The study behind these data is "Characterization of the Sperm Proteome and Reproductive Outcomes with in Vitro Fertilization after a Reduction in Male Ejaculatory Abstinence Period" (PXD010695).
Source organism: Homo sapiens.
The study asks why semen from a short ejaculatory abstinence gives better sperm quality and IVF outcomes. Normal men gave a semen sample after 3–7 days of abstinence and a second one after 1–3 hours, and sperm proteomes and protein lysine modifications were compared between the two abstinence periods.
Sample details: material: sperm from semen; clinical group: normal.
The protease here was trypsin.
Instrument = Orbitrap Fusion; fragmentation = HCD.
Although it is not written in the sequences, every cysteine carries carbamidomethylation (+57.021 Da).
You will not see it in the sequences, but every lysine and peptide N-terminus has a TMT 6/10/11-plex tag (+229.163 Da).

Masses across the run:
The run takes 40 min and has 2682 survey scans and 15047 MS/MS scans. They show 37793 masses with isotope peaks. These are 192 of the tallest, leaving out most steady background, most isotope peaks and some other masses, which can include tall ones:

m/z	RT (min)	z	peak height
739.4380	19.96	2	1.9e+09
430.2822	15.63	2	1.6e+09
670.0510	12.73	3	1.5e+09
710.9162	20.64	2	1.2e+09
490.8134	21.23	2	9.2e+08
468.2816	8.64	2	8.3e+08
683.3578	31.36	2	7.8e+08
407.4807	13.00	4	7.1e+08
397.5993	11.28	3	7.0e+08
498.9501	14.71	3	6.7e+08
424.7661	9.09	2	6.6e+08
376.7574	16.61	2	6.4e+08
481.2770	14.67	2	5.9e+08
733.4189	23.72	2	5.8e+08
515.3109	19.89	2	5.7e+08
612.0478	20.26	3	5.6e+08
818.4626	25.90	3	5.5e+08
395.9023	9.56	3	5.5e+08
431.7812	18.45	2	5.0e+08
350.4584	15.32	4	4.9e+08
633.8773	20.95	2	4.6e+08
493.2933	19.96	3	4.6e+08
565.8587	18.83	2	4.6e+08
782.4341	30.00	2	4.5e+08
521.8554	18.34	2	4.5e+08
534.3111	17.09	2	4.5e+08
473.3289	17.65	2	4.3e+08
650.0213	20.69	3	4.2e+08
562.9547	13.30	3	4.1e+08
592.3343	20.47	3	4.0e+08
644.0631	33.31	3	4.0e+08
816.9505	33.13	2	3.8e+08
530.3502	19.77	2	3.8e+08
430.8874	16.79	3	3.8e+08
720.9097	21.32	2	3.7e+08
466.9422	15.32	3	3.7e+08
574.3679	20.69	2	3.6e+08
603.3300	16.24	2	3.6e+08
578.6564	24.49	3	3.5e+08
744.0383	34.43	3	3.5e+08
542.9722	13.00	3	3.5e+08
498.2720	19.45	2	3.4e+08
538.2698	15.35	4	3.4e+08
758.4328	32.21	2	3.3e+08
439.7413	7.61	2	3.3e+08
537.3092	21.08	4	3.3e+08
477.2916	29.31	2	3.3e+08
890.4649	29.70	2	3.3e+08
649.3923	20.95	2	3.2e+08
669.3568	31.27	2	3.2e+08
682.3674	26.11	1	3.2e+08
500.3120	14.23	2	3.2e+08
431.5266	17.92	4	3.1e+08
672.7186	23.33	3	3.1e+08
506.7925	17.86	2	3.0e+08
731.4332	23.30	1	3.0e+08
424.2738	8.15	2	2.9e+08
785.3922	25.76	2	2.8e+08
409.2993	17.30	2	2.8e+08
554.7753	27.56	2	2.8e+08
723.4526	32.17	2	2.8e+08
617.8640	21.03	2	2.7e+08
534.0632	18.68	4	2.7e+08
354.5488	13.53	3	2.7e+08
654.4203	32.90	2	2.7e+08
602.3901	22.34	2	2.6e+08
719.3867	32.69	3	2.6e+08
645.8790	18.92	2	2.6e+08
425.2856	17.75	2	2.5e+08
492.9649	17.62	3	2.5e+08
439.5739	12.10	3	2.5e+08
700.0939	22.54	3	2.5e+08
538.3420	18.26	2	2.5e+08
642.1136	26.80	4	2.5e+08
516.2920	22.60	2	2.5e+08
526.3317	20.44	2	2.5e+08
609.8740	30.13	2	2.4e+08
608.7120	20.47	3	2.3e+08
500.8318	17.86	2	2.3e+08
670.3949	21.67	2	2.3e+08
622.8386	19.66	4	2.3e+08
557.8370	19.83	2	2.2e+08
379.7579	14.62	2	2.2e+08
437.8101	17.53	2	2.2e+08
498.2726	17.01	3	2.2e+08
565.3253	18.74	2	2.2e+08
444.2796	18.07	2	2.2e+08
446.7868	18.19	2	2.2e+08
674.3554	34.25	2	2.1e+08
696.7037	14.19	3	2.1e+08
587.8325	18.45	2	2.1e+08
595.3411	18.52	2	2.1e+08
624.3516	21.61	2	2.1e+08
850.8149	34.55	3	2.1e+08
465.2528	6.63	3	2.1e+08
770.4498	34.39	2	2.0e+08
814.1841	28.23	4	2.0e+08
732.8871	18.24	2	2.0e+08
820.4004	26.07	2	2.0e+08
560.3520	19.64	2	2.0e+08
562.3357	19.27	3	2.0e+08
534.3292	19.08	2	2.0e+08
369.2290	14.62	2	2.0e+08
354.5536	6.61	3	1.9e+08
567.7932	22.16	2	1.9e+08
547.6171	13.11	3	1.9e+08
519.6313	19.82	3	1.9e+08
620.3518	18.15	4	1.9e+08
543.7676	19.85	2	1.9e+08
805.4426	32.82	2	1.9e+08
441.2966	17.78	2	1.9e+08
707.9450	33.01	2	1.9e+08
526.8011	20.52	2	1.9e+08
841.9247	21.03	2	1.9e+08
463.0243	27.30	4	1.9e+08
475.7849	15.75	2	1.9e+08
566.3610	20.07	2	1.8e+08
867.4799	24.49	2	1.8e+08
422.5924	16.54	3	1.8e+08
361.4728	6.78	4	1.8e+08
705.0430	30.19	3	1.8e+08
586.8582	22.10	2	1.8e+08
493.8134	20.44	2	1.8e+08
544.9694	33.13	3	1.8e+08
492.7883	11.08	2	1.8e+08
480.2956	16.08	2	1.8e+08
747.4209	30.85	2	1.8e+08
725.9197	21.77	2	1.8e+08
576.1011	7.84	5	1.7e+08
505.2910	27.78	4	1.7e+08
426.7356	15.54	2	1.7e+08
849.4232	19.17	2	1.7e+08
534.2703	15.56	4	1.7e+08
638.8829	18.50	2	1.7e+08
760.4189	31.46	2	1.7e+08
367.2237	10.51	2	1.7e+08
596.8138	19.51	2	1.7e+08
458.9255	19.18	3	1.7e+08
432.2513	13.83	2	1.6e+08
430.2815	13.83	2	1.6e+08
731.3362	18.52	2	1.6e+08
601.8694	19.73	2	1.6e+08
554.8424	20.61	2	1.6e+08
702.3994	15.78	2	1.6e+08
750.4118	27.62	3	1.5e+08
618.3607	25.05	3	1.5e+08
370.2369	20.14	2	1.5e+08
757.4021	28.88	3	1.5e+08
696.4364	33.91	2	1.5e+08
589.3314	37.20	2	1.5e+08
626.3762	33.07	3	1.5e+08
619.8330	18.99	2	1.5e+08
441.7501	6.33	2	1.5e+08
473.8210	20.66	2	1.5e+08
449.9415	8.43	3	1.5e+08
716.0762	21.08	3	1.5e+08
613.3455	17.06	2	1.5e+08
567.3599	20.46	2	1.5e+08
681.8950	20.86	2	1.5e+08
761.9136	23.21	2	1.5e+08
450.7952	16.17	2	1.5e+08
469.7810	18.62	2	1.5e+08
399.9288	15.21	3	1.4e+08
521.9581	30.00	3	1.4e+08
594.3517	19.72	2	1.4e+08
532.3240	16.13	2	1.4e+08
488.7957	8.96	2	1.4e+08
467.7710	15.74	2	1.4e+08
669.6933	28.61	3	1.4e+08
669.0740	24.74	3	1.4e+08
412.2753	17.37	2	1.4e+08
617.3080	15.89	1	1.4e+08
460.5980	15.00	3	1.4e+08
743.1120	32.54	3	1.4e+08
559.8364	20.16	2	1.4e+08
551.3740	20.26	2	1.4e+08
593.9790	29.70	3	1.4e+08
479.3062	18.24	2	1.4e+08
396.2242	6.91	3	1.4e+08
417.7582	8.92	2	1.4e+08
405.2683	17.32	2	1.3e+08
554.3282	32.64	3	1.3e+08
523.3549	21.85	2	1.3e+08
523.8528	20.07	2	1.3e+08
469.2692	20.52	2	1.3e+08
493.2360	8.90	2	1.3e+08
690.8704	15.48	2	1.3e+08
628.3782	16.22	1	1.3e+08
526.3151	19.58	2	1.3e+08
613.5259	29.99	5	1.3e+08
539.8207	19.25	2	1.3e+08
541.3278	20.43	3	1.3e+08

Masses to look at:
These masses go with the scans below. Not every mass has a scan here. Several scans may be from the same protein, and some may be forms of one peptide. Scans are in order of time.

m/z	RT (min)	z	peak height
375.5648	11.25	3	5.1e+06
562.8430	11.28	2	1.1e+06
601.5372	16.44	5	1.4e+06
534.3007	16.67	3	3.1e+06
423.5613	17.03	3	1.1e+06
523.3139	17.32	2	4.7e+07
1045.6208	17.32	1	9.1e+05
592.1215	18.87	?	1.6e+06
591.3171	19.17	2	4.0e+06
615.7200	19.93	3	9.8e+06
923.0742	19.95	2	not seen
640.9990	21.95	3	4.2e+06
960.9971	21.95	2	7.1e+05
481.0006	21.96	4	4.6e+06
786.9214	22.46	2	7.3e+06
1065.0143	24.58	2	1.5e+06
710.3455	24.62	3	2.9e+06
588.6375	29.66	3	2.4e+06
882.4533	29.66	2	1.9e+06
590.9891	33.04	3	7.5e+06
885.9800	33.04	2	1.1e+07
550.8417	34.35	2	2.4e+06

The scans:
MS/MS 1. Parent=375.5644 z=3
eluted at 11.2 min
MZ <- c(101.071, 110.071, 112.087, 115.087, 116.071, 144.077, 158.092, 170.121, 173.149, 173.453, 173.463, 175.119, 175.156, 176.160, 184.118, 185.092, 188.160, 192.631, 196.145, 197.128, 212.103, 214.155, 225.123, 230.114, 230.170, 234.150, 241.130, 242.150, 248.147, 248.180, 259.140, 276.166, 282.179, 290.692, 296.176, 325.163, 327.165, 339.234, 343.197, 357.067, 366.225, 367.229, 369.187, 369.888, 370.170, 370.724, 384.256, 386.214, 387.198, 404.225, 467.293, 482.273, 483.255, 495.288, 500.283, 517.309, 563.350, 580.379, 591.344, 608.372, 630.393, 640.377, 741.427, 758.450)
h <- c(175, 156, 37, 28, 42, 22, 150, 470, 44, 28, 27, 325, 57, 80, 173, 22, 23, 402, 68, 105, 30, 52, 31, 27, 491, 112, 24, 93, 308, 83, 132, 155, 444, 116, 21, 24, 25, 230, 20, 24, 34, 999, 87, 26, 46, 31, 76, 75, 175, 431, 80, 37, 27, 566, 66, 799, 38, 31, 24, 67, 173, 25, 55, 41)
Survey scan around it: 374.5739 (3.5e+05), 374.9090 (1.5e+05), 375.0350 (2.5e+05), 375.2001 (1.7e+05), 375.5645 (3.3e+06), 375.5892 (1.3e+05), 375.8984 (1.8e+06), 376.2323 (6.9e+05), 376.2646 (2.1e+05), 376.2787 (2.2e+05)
Plausible peptides:
1. HQILQTR [high, 99%]
Source protein: Pulmonary surfactant-associated protein A1 (SFTPA1, Q8IWL2) (or a close relative)
Annotated peaks: y1 at 175.119 | y2 at 276.166 | y3 at 404.225 | y4 at 517.309 | y5 at 630.393 | y6 at 758.450 | b1 at 367.229 | b1^2+ at 184.118 | b2 at 495.288 | b2^2+ at 248.147 | b3 at 608.372 | y1-NH3 at 158.092 | y2-NH3 at 259.140 | y3-H2O at 386.214 | y3-NH3 at 387.198 | y4-NH3 at 500.283 | y6-NH3 at 741.427 | y6-H2O^2+ at 370.724 | b3-NH3 at 591.344 | b3-NH3^2+ at 296.176 | a1 at 339.234 | a2 at 467.293 | a3 at 580.379 | prec-NH3^3+ at 369.888 | internal QT-H2O at 212.103 | internal QI-CO at 214.155 | internal QT at 230.114 | internal QI at 242.150 | internal LQT at 343.197 | immonium Q at 101.071 | immonium H at 110.071 | immonium R-NH3 at 112.087 | tag ion at 230.170

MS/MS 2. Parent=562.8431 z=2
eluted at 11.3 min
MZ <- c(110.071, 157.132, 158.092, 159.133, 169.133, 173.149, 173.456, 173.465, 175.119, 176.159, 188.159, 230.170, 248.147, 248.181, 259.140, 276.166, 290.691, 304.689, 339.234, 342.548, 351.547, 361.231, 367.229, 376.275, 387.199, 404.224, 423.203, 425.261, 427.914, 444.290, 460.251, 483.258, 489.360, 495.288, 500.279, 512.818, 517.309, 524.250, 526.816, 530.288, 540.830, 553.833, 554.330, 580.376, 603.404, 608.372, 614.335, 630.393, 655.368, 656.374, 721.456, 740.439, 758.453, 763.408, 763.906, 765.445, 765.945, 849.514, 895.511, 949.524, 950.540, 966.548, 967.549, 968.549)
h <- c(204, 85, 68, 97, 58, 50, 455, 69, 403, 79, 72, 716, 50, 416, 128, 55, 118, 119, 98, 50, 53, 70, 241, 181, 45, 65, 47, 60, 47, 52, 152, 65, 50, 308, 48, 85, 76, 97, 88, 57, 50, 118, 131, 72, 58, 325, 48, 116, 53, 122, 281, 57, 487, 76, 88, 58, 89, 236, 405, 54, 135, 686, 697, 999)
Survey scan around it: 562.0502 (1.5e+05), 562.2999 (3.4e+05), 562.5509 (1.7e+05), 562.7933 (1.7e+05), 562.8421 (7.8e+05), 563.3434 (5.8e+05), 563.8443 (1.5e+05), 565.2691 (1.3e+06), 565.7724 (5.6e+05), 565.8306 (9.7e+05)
Same neutral mass as scan 1, at another charge and at about the same time. The peaks in common include that scan's b2, b3, y1, y2, y3, y4, y5 and y6.
Plausible peptides:
1. HQILQTR [high, 99%]
Source protein: Pulmonary surfactant-associated protein A1 (SFTPA1, Q8IWL2) (or a close relative)
Annotated peaks: y1 at 175.119 | y2 at 276.166 | y3 at 404.224 | y4 at 517.309 | y5 at 630.393 | y6 at 758.453 | b1 at 367.229 | b2 at 495.288 | b3 at 608.372 | b4 at 721.456 | b4^2+ at 361.231 | b5 at 849.514 | b5^2+ at 425.261 | y1-NH3 at 158.092 | y2-NH3 at 259.140 | y3-NH3 at 387.199 | y4-NH3 at 500.279 | y6-H2O at 740.439 | a1 at 339.234 | a3 at 580.376 | prec-H2O^2+ at 553.833 | prec-NH3^2+ at 554.330 | immonium H at 110.071 | tag ion at 230.170

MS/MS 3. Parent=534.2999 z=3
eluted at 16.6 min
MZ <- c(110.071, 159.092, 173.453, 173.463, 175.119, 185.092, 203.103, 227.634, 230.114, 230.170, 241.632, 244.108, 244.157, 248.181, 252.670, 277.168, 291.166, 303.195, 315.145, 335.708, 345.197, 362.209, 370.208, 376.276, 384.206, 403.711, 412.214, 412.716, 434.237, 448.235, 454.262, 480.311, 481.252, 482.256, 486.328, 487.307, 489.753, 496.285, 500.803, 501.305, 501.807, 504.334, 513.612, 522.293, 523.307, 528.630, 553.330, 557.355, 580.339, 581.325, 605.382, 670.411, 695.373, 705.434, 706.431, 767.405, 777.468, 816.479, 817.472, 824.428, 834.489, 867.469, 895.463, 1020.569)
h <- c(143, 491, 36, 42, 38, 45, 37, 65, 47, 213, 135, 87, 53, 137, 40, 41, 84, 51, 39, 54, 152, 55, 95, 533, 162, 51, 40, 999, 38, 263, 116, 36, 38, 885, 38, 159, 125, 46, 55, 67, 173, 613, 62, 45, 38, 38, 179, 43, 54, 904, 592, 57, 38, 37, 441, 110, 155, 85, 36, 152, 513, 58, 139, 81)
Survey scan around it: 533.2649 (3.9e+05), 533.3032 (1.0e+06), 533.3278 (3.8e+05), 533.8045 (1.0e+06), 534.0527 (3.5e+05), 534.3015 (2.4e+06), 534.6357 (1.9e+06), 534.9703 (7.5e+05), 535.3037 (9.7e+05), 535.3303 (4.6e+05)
Plausible peptides:
1. DHVWGATTQK [high, 99%]
Source protein: Protein SPATA31F3 (SPATA31F3, A6NFA0)
Annotated peaks: y1 at 376.276 | y2 at 504.334 | y2^2+ at 252.670 | y3 at 605.382 | y3^2+ at 303.195 | y4 at 706.431 | y5 at 777.468 | y6 at 834.489 | y7 at 1020.569 | b1 at 345.197 | b2 at 482.256 | b2^2+ at 241.632 | b3 at 581.325 | b3^2+ at 291.166 | b4 at 767.405 | b4^2+ at 384.206 | b5 at 824.428 | b5^2+ at 412.716 | b6 at 895.463 | b6^2+ at 448.235 | y2-H2O at 486.328 | y2-NH3 at 487.307 | y2-NH3^2+ at 244.157 | y6-H2O at 816.479 | b5-H2O^2+ at 403.711 | b7-H2O^2+ at 489.753 | a2 at 454.262 | a3 at 553.330 | a6 at 867.469 | prec-NH3^3+ at 528.630 | internal TT-H2O at 185.092 | internal TT at 203.103 | internal TQ at 230.114 | internal WG at 244.108 | internal WGA at 315.145 | immonium H at 110.071 | immonium W at 159.092 | tag ion at 230.170

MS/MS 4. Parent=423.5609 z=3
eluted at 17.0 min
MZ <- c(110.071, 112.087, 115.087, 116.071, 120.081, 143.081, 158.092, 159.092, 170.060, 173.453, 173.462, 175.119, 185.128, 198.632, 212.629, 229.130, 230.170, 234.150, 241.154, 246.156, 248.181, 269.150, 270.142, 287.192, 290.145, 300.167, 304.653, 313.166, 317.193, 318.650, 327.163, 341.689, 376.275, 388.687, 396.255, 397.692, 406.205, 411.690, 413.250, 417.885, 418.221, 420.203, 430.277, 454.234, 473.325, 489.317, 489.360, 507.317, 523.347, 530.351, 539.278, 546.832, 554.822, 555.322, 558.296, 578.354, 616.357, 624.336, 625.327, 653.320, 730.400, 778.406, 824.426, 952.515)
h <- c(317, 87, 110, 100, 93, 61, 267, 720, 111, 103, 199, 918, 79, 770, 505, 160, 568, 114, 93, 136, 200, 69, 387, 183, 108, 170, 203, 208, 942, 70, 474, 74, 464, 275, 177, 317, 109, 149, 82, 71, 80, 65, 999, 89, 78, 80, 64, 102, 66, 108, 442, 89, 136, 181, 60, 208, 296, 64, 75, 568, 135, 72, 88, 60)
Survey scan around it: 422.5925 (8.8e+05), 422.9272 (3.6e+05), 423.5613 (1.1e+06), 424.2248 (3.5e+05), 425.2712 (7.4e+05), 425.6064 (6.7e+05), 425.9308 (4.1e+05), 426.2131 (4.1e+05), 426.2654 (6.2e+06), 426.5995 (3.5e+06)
Plausible peptides:
1. GHDNWLAAR [high, 99%]
Source protein: cTAGE family member 15 (CTAGE15, A4D2H0) (or a close relative)
Annotated peaks: y1 at 175.119 | y2 at 246.156 | y3 at 317.193 | y4 at 430.277 | y5 at 616.357 | y6 at 730.400 | b1 at 287.192 | b2^2+ at 212.629 | b3 at 539.278 | b3^2+ at 270.142 | b4 at 653.320 | b4^2+ at 327.163 | b5^2+ at 420.203 | y1-NH3 at 158.092 | y2-NH3 at 229.130 | y3-NH3 at 300.167 | y4-NH3 at 413.250 | b4-NH3^2+ at 318.650 | b5-NH3^2+ at 411.690 | a2 at 396.255 | a4 at 625.327 | prec-NH3^3+ at 417.885 | internal AA-CO at 115.087 | internal AA at 143.081 | internal LA at 185.128 | immonium H at 110.071 | immonium R-NH3 at 112.087 | immonium W at 159.092 | tag ion at 230.170 | prec-NH3^3+ isotope at 418.221

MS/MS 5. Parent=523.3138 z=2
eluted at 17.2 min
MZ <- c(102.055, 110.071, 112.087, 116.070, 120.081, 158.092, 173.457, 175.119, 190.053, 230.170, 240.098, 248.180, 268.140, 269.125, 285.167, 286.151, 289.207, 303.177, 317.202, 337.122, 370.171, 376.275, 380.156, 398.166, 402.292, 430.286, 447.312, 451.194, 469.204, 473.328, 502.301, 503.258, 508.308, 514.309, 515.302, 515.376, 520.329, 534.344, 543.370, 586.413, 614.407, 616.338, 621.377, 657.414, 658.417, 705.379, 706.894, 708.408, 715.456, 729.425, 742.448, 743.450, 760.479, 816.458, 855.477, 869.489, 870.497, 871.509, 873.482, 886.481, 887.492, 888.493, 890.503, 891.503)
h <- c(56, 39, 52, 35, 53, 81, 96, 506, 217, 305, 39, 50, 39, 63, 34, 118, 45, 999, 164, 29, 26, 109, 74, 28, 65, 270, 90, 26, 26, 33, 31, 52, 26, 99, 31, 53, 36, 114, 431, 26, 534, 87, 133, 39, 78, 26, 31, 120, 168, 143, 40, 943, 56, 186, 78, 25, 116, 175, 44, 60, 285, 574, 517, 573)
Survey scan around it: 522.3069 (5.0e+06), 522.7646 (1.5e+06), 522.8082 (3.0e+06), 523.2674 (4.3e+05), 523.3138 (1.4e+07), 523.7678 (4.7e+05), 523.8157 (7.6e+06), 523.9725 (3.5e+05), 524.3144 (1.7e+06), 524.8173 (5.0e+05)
Plausible peptides:
1. SLLAEQR [high, 99%]
Source protein: Cilia- and flagella-associated protein 45 (CFAP45, Q9UL16) (or a close relative)
Annotated peaks: y1 at 175.119 | y2 at 303.177 | y4 at 503.258 | y5 at 616.338 | y6 at 729.425 | b1 at 317.202 | b2 at 430.286 | b3 at 543.370 | b4 at 614.407 | b5 at 743.450 | b6 at 871.509 | y1-NH3 at 158.092 | y2-H2O at 285.167 | y2-NH3 at 286.151 | a1 at 289.207 | a2 at 402.292 | a3 at 515.376 | a4 at 586.413 | a5 at 715.456 | prec-H2O^2+ at 514.309 | immonium E at 102.055 | immonium R-NH3 at 112.087 | tag ion at 230.170

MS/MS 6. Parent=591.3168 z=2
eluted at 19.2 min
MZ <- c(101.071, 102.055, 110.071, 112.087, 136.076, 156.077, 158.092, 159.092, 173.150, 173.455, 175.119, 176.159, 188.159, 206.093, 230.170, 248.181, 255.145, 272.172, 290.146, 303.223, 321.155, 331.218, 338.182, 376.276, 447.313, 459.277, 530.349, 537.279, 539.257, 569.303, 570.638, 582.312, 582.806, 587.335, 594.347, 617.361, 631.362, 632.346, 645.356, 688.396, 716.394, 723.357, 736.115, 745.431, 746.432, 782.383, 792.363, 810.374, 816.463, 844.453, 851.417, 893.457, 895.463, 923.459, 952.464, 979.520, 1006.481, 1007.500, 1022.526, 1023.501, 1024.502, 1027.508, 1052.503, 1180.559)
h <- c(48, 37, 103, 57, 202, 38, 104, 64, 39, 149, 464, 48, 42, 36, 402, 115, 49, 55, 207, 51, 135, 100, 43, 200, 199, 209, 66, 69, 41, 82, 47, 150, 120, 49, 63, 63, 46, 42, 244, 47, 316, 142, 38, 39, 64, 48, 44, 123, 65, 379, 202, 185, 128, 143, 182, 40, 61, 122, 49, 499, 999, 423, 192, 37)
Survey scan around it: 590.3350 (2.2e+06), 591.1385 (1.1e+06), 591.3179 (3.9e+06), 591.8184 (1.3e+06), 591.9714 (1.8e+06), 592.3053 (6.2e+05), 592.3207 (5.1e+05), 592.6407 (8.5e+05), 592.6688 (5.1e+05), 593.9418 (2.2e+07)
Plausible peptides:
1. TQWAQYR [high, 99%]
Source protein: Rab GTPase-binding effector protein 1 (RABEP1, Q15276)
Annotated peaks: y1 at 175.119 | y2 at 338.182 | y4 at 537.279 | y5 at 723.357 | y6 at 851.417 | b1 at 331.218 | b2 at 459.277 | b3 at 645.356 | b4 at 716.394 | b5 at 844.453 | y1-NH3 at 158.092 | y2-NH3 at 321.155 | a1 at 303.223 | a3 at 617.361 | a4 at 688.396 | prec-H2O^2+ at 582.312 | prec-NH3^2+ at 582.806 | immonium Q at 101.071 | immonium R-NH3 at 112.087 | immonium Y at 136.076 | immonium W at 159.092 | tag ion at 230.170

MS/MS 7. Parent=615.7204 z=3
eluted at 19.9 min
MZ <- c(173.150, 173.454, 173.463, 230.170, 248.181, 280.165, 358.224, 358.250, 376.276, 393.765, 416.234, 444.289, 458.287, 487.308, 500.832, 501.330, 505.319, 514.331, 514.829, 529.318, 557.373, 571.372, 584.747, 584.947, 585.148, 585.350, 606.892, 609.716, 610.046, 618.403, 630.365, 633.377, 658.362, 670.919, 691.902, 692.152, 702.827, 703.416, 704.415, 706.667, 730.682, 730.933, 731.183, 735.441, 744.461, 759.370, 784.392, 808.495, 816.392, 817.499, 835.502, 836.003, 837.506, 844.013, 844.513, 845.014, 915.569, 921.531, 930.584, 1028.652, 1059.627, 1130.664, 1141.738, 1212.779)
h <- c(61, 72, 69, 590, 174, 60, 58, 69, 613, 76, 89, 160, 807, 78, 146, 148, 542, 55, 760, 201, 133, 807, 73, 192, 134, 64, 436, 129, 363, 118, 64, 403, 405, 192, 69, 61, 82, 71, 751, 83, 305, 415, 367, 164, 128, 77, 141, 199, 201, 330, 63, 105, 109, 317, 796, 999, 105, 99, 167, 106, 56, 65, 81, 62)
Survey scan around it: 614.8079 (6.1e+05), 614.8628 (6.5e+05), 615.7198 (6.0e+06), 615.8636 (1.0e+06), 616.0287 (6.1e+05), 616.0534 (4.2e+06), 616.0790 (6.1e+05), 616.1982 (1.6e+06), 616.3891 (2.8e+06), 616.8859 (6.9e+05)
Plausible peptides:
1. QKAELLAQEK [high, 99%]
Source protein: Cilia- and flagella-associated protein 45 (CFAP45, Q9UL16)
Annotated peaks: y1 at 376.276 | y2 at 505.319 | y3 at 633.377 | y4 at 704.415 | y5 at 817.499 | y6 at 930.584 | y7 at 1059.627 | y8 at 1130.664 | y9^2+ at 744.461 | b2^2+ at 358.250 | b3^2+ at 393.765 | b4 at 915.569 | b4^2+ at 458.287 | b5 at 1028.652 | b5^2+ at 514.829 | b6 at 1141.738 | b6^2+ at 571.372 | b7 at 1212.779 | b7^2+ at 606.892 | b8^2+ at 670.919 | b9^2+ at 735.441 | y2-H2O at 487.308 | prec-H2O^3+ at 609.716 | prec-NH3^3+ at 610.046 | tag ion at 230.170

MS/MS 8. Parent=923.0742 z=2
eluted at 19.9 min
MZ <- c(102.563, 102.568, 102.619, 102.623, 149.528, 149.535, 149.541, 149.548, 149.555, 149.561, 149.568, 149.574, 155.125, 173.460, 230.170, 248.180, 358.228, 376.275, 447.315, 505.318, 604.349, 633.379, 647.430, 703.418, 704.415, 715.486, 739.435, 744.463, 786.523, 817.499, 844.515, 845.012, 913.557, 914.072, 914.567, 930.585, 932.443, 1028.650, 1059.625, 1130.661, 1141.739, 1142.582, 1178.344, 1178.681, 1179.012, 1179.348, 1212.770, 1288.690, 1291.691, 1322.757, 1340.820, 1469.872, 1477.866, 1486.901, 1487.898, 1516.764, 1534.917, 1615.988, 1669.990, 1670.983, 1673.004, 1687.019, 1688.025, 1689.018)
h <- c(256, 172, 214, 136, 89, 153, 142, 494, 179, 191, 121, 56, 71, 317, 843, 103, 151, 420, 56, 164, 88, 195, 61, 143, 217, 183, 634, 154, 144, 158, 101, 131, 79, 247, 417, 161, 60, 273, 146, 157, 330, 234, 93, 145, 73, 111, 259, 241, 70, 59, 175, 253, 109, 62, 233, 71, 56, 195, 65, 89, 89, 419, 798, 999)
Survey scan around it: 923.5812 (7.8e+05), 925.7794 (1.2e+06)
Same neutral mass as scan 7, at another charge and at about the same time. The peaks in common include scan 7's y2, y3, y4, y5, y6, y7, y8 and y9^2+.
Plausible peptides:
1. QKAELLAQEK [high, 99%]
Source protein: Cilia- and flagella-associated protein 45 (CFAP45, Q9UL16)
Annotated peaks: y1 at 376.275 | y2 at 505.318 | y3 at 633.379 | y4 at 704.415 | y5 at 817.499 | y6 at 930.585 | y7 at 1059.625 | y8 at 1130.661 | y9^2+ at 744.463 | b1 at 358.228 | b2 at 715.486 | b3 at 786.523 | b5 at 1028.650 | b6 at 1141.739 | b7 at 1212.770 | b8 at 1340.820 | b9 at 1469.872 | y6-NH3 at 913.557 | prec-H2O^2+ at 914.072 | prec-NH3^2+ at 914.567 | tag ion at 230.170

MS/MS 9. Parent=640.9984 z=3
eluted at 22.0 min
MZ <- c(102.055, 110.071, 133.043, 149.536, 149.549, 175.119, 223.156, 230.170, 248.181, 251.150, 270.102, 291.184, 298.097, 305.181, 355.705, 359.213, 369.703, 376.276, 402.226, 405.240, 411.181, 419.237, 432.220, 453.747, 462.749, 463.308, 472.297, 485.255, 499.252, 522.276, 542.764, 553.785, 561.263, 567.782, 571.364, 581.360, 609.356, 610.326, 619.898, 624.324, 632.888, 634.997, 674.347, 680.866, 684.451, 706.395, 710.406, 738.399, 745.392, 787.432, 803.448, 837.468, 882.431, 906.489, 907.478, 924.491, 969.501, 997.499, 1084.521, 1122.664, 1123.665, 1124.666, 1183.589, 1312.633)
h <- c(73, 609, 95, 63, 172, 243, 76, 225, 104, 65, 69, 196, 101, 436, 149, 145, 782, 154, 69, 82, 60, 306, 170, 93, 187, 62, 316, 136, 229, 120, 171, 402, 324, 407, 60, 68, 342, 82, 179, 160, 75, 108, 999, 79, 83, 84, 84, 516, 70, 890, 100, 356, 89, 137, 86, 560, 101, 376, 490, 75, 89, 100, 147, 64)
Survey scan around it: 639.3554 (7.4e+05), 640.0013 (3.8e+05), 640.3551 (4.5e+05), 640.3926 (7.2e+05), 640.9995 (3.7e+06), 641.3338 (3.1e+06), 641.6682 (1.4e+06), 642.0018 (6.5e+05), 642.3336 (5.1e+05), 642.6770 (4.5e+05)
Plausible peptides:
1. ELHEVCHLLEQER [high, 99%]
Source protein: Rab GTPase-binding effector protein 1 (RABEP1, Q15276)
Annotated peaks: y1 at 175.119 | y3 at 432.220 | y4 at 561.263 | y5 at 674.347 | y6 at 787.432 | y7 at 924.491 | y7^2+ at 462.749 | y8 at 1084.521 | y8^2+ at 542.764 | y9 at 1183.589 | y10 at 1312.633 | b1 at 359.213 | b2 at 472.297 | b3 at 609.356 | b3^2+ at 305.181 | b4 at 738.399 | b4^2+ at 369.703 | b5 at 837.468 | b5^2+ at 419.237 | b6 at 997.499 | b6^2+ at 499.252 | b7^2+ at 567.782 | b8^2+ at 624.324 | b9^2+ at 680.866 | b10^2+ at 745.392 | y7-H2O^2+ at 453.747 | a3 at 581.360 | a4 at 710.406 | a6 at 969.501 | prec-H2O^3+ at 634.997 | internal LH-CO at 223.156 | internal LH at 251.150 | internal CH-CO at 270.102 | internal CH at 298.097 | internal CHL at 411.181 | immonium E at 102.055 | immonium H at 110.071 | immonium C(cam) at 133.043 | tag ion at 230.170

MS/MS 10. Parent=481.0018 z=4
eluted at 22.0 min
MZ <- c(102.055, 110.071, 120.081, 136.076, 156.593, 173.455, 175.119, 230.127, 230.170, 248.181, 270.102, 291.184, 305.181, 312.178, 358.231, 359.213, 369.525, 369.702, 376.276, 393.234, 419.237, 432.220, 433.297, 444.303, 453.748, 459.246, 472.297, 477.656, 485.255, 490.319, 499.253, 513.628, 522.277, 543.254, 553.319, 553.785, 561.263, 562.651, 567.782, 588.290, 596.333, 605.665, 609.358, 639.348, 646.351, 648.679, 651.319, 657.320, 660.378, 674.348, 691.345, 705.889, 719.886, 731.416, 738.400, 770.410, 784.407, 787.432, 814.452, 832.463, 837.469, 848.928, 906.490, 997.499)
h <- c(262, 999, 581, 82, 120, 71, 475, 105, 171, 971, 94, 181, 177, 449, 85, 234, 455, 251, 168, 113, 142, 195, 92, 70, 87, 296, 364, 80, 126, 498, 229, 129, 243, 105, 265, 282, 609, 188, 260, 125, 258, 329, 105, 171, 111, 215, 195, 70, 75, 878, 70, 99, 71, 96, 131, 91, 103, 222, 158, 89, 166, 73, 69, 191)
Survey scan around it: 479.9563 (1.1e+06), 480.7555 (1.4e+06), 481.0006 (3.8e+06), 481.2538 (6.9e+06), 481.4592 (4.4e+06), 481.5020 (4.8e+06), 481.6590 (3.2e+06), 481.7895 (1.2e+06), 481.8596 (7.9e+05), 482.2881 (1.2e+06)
Same neutral mass as scan 9, in a different charge state and at about the same time. The peaks in common include that scan's b6, b6^2+, b7^2+, y1, y3, y4, y5 and y6.
Plausible peptides:
1. ELHEVCHLLEQER [high, 99%]
Source protein: Rab GTPase-binding effector protein 1 (RABEP1, Q15276)
Annotated peaks: y1 at 175.119 | y3 at 432.220 | y4 at 561.263 | y5 at 674.348 | y6 at 787.432 | b1 at 359.213 | b2 at 472.297 | b3 at 609.358 | b3^2+ at 305.181 | b4 at 738.400 | b4^2+ at 369.702 | b5 at 837.469 | b5^2+ at 419.237 | b6 at 997.499 | b6^2+ at 499.253 | b7^2+ at 567.782 | y4-H2O at 543.254 | y5-NH3 at 657.320 | y6-NH3 at 770.410 | y7-H2O^2+ at 453.748 | a2 at 444.303 | immonium E at 102.055 | immonium H at 110.071 | tag ion at 230.170

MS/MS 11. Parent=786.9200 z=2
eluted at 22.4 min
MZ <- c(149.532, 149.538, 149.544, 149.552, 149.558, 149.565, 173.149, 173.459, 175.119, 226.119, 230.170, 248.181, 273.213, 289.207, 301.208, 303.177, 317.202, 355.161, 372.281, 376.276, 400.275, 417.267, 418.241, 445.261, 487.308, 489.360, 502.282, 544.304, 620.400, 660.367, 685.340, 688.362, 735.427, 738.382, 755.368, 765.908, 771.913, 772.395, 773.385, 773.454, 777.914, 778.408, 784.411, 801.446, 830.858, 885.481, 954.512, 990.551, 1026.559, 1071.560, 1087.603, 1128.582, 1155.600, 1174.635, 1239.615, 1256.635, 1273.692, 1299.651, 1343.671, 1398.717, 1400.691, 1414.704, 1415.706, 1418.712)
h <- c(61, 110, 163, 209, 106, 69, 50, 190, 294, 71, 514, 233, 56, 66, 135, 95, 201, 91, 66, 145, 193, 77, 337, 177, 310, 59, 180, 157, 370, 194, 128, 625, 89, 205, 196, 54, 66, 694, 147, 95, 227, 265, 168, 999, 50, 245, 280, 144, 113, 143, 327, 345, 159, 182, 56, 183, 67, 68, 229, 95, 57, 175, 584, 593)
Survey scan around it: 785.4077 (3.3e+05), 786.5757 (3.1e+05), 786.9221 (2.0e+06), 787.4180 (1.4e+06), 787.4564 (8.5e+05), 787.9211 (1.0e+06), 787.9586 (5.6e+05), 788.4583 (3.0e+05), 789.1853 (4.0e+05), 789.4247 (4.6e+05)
Plausible peptides:
1. SQGWLPQEGSVR [high, 99%]
Source protein: Protein SPATA31F3 (SPATA31F3, A6NFA0)
Annotated peaks: y1 at 175.119 | y4 at 418.241 | y7 at 772.395 | y8 at 885.481 | y9 at 1071.560 | y10 at 1128.582 | y11 at 1256.635 | b1 at 317.202 | b2 at 445.261 | b3 at 502.282 | b4 at 688.362 | b5 at 801.446 | b7 at 1026.559 | b8 at 1155.600 | b10 at 1299.651 | b11 at 1398.717 | y7-NH3 at 755.368 | y11-NH3 at 1239.615 | a1 at 289.207 | a2 at 417.267 | a4 at 660.367 | a5 at 773.454 | prec-H2O^2+ at 777.914 | prec-NH3^2+ at 778.408 | internal PQ at 226.119 | internal PQE at 355.161 | tag ion at 230.170

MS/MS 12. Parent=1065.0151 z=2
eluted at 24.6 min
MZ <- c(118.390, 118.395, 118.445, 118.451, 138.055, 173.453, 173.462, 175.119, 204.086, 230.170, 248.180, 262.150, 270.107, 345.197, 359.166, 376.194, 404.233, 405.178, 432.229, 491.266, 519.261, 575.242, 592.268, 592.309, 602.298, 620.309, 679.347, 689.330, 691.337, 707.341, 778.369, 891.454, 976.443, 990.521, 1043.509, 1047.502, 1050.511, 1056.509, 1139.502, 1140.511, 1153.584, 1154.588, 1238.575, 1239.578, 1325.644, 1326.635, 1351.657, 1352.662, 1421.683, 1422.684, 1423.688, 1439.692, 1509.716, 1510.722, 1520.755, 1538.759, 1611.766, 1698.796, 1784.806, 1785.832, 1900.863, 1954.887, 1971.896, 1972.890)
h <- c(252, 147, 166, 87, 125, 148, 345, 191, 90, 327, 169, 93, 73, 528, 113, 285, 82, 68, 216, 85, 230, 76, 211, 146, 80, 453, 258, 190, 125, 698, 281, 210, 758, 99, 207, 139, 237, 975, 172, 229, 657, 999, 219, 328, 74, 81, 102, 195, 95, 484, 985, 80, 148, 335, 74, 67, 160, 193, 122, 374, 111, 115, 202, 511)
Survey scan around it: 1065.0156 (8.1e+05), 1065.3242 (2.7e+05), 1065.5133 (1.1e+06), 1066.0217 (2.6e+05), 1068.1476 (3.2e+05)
Plausible peptides:
1. DSSTSPGDYVLSVSENSR [high, 99%]
Source protein: Adapter molecule crk (CRK, P46108)
Annotated peaks: y1 at 175.119 | y2 at 262.150 | y3 at 376.194 | y5 at 592.268 | y6 at 691.337 | y7 at 778.369 | y8 at 891.454 | y9 at 990.521 | y10 at 1153.584 | y12 at 1325.644 | y13 at 1422.684 | y14 at 1509.716 | b1 at 345.197 | b2 at 432.229 | b3 at 519.261 | b4 at 620.309 | b5 at 707.341 | b8 at 976.443 | b9 at 1139.502 | b10 at 1238.575 | b11 at 1351.657 | y3-NH3 at 359.166 | y5-NH3 at 575.242 | b4-H2O at 602.298 | b5-H2O at 689.330 | a2 at 404.233 | a3 at 491.266 | a5 at 679.347 | prec-NH3^2+ at 1056.509 | internal PGD at 270.107 | tag ion at 230.170 | b9 isotope at 1140.511 | b10 isotope at 1239.578

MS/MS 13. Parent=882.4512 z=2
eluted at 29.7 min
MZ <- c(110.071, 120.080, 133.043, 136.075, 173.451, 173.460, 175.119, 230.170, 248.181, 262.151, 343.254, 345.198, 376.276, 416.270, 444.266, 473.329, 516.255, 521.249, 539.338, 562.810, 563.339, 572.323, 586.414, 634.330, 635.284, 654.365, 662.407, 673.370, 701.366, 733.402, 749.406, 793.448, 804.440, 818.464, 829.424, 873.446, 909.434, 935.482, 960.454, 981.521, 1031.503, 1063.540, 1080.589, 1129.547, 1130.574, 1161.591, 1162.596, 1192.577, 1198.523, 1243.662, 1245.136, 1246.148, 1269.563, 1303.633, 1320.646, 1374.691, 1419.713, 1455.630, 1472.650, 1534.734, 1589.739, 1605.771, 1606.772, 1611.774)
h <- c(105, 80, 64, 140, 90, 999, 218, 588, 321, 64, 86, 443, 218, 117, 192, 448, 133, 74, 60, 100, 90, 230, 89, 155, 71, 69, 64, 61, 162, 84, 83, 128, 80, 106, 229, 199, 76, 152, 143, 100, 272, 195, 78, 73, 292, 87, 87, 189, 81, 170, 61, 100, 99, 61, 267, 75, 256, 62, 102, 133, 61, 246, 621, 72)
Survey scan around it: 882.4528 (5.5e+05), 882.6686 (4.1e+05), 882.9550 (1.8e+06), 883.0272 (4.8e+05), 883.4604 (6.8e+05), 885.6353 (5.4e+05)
Plausible peptides:
1. DVQEQMAVLMQSR [high, 99%]
Source protein: Rab GTPase-binding effector protein 1 (RABEP1, Q15276)
Annotated peaks: y1 at 175.119 | y2 at 262.151 | y4 at 521.249 | y5 at 634.330 | y6 at 733.402 | y7 at 804.440 | y8 at 935.482 | y9 at 1063.540 | y10 at 1192.577 | y11 at 1320.646 | y12 at 1419.713 | b1 at 345.198 | b2 at 444.266 | b3 at 572.323 | b4 at 701.366 | b5 at 829.424 | b7 at 1031.503 | b8 at 1130.574 | b9 at 1243.662 | b10 at 1374.691 | a2 at 416.270 | a4 at 673.370 | prec-H2O^2+ at 873.446 | tag ion at 230.170

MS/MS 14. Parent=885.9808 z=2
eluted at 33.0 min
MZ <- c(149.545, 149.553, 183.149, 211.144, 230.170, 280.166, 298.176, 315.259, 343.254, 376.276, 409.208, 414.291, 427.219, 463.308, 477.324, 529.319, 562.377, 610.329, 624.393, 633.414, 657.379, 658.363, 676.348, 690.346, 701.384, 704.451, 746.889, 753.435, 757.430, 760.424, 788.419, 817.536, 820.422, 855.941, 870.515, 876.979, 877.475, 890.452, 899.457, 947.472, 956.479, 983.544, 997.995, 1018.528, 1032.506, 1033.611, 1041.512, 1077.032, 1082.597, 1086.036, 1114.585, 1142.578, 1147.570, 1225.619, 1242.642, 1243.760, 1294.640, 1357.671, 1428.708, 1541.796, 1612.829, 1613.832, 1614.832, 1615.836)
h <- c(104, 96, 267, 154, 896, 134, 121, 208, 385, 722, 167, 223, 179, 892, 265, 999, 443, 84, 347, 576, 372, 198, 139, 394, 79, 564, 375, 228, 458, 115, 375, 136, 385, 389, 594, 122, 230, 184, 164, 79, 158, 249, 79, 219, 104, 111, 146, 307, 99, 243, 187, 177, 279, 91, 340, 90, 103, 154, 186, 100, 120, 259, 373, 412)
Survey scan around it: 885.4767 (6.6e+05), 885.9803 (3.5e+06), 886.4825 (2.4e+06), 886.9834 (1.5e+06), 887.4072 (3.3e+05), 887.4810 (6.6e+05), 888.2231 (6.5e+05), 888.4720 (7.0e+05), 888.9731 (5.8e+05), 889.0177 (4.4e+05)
Plausible peptides:
1. LADQMVMEFTK [high, 99%]
Source protein: Cilia- and flagella-associated protein 45 (CFAP45, Q9UL16)
Annotated peaks: y1 at 376.276 | y2 at 477.324 | y3 at 624.393 | y4 at 753.435 | y6 at 983.544 | y7 at 1114.585 | y8 at 1242.642 | y9 at 1357.671 | y10 at 1428.708 | b1 at 343.254 | b2 at 414.291 | b3 at 529.319 | b4 at 657.379 | b5 at 788.419 | b7 at 1018.528 | b8 at 1147.570 | b9 at 1294.640 | y8-NH3 at 1225.619 | a1 at 315.259 | a5 at 760.424 | prec-H2O^2+ at 876.979 | prec-NH3^2+ at 877.475 | tag ion at 230.170

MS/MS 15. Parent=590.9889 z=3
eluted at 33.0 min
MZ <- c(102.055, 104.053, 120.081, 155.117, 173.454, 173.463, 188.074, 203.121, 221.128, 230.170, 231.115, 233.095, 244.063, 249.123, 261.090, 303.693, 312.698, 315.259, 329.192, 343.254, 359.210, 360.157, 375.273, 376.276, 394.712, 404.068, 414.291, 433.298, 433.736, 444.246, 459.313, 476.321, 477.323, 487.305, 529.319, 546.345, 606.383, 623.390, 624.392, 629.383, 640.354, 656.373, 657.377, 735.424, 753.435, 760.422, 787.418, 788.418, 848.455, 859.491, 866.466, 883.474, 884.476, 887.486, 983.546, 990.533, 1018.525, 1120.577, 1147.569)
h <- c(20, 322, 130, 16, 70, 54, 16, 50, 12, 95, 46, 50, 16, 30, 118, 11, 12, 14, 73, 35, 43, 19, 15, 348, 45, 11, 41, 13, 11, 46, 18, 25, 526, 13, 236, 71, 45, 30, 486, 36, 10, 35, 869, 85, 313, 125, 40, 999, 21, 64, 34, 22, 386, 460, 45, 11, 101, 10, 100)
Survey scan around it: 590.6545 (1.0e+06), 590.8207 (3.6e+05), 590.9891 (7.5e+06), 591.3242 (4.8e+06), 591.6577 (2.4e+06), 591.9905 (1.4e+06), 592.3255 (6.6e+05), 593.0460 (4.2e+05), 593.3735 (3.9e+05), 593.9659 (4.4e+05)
The same neutral mass as scan 14, at another charge and at about the same time. Recurring here: that scan's b5, b7, b8, y1, y2, y3, y4 and y6.
Plausible peptides:
1. LADQMVMEFTK [high, 99%]
Source protein: Cilia- and flagella-associated protein 45 (CFAP45, Q9UL16)
Annotated peaks: y1 at 376.276 | y2 at 477.323 | y3 at 624.392 | y3^2+ at 312.698 | y4 at 753.435 | y5 at 884.476 | y6 at 983.546 | b1 at 343.254 | b2 at 414.291 | b3 at 529.319 | b4 at 657.377 | b5 at 788.418 | b6 at 887.486 | b7 at 1018.525 | b8 at 1147.569 | y2-H2O at 459.313 | y3-H2O at 606.383 | y3-H2O^2+ at 303.693 | y4-H2O at 735.424 | y5-H2O at 866.466 | y5-H2O^2+ at 433.736 | b4-NH3 at 640.354 | a1 at 315.259 | a4 at 629.383 | a5 at 760.422 | a6 at 859.491 | a7 at 990.533 | internal MV-CO at 203.121 | internal FT-CO at 221.128 | internal MV at 231.115 | internal ME-CO at 233.095 | internal FT at 249.123 | internal ME at 261.090 | internal VME at 360.157 | immonium E at 102.055 | immonium M at 104.053 | immonium F at 120.081 | tag ion at 230.170

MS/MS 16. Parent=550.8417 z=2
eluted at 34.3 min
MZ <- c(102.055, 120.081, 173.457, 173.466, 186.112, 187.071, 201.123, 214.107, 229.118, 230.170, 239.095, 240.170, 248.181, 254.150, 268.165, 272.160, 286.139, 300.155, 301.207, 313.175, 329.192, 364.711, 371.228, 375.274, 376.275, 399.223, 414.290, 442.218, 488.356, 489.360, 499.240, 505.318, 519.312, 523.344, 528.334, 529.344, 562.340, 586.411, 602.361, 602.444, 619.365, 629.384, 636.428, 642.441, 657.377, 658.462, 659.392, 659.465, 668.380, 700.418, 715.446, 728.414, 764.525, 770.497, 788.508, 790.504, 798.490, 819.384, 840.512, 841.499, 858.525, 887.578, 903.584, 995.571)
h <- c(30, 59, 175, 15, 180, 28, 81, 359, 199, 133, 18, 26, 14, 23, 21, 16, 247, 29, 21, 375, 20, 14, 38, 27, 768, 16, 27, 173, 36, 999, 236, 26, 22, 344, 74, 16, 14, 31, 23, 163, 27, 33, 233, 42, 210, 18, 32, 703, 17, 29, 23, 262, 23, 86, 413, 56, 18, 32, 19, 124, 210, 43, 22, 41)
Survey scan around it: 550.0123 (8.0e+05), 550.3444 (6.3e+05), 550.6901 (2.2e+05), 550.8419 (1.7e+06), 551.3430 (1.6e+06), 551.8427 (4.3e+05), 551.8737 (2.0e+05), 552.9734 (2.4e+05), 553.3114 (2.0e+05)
Plausible peptides: unassigned

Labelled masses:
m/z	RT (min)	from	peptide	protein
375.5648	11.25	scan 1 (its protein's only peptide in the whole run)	HQILQTR	SFTPA1 (or a close relative) (rests on one peptide)
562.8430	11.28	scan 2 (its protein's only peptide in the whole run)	HQILQTR	SFTPA1 (or a close relative) (rests on one peptide)
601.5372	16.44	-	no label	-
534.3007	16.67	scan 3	DHVWGATTQK	SPATA31F3
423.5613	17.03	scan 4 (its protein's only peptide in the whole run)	GHDNWLAAR	CTAGE15 (or a close relative) (rests on one peptide)
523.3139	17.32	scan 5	SLLAEQR	CFAP45 (or a close relative)
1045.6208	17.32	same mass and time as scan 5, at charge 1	SLLAEQR	CFAP45 (or a close relative)
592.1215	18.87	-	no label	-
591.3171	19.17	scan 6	TQWAQYR	RABEP1
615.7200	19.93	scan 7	QKAELLAQEK	CFAP45
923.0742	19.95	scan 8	QKAELLAQEK	CFAP45
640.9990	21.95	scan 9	ELHEVCHLLEQER	RABEP1
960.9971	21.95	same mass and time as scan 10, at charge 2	ELHEVCHLLEQER	RABEP1
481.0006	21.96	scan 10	ELHEVCHLLEQER	RABEP1
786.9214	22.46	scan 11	SQGWLPQEGSVR	SPATA31F3
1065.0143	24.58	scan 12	DSSTSPGDYVLSVSENSR	CRK
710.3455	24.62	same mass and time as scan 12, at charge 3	DSSTSPGDYVLSVSENSR	CRK
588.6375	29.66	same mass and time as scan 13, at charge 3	DVQEQMAVLMQSR	RABEP1
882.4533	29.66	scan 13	DVQEQMAVLMQSR	RABEP1
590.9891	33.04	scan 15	LADQMVMEFTK	CFAP45
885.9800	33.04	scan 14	LADQMVMEFTK	CFAP45
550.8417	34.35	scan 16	no label	-

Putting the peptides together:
- Scans 3 and 11: 2 peptides of Protein SPATA31F3 (SPATA31F3, A6NFA0). These scans cover residues 84-95 and 304-313 of its 338 residues.
- Scans 5, 7, 8, 14 and 15: 3 peptides of Cilia- and flagella-associated protein 45 (CFAP45, Q9UL16). These scans cover residues 273-279 and 325-345 of its 551 residues. 1 of the peptides could also come from a close relative.
- Scans 6, 9, 10 and 13: 3 peptides of Rab GTPase-binding effector protein 1 (RABEP1, Q15276). These scans cover residues 141-147, 258-270 and 623-635 of its 862 residues.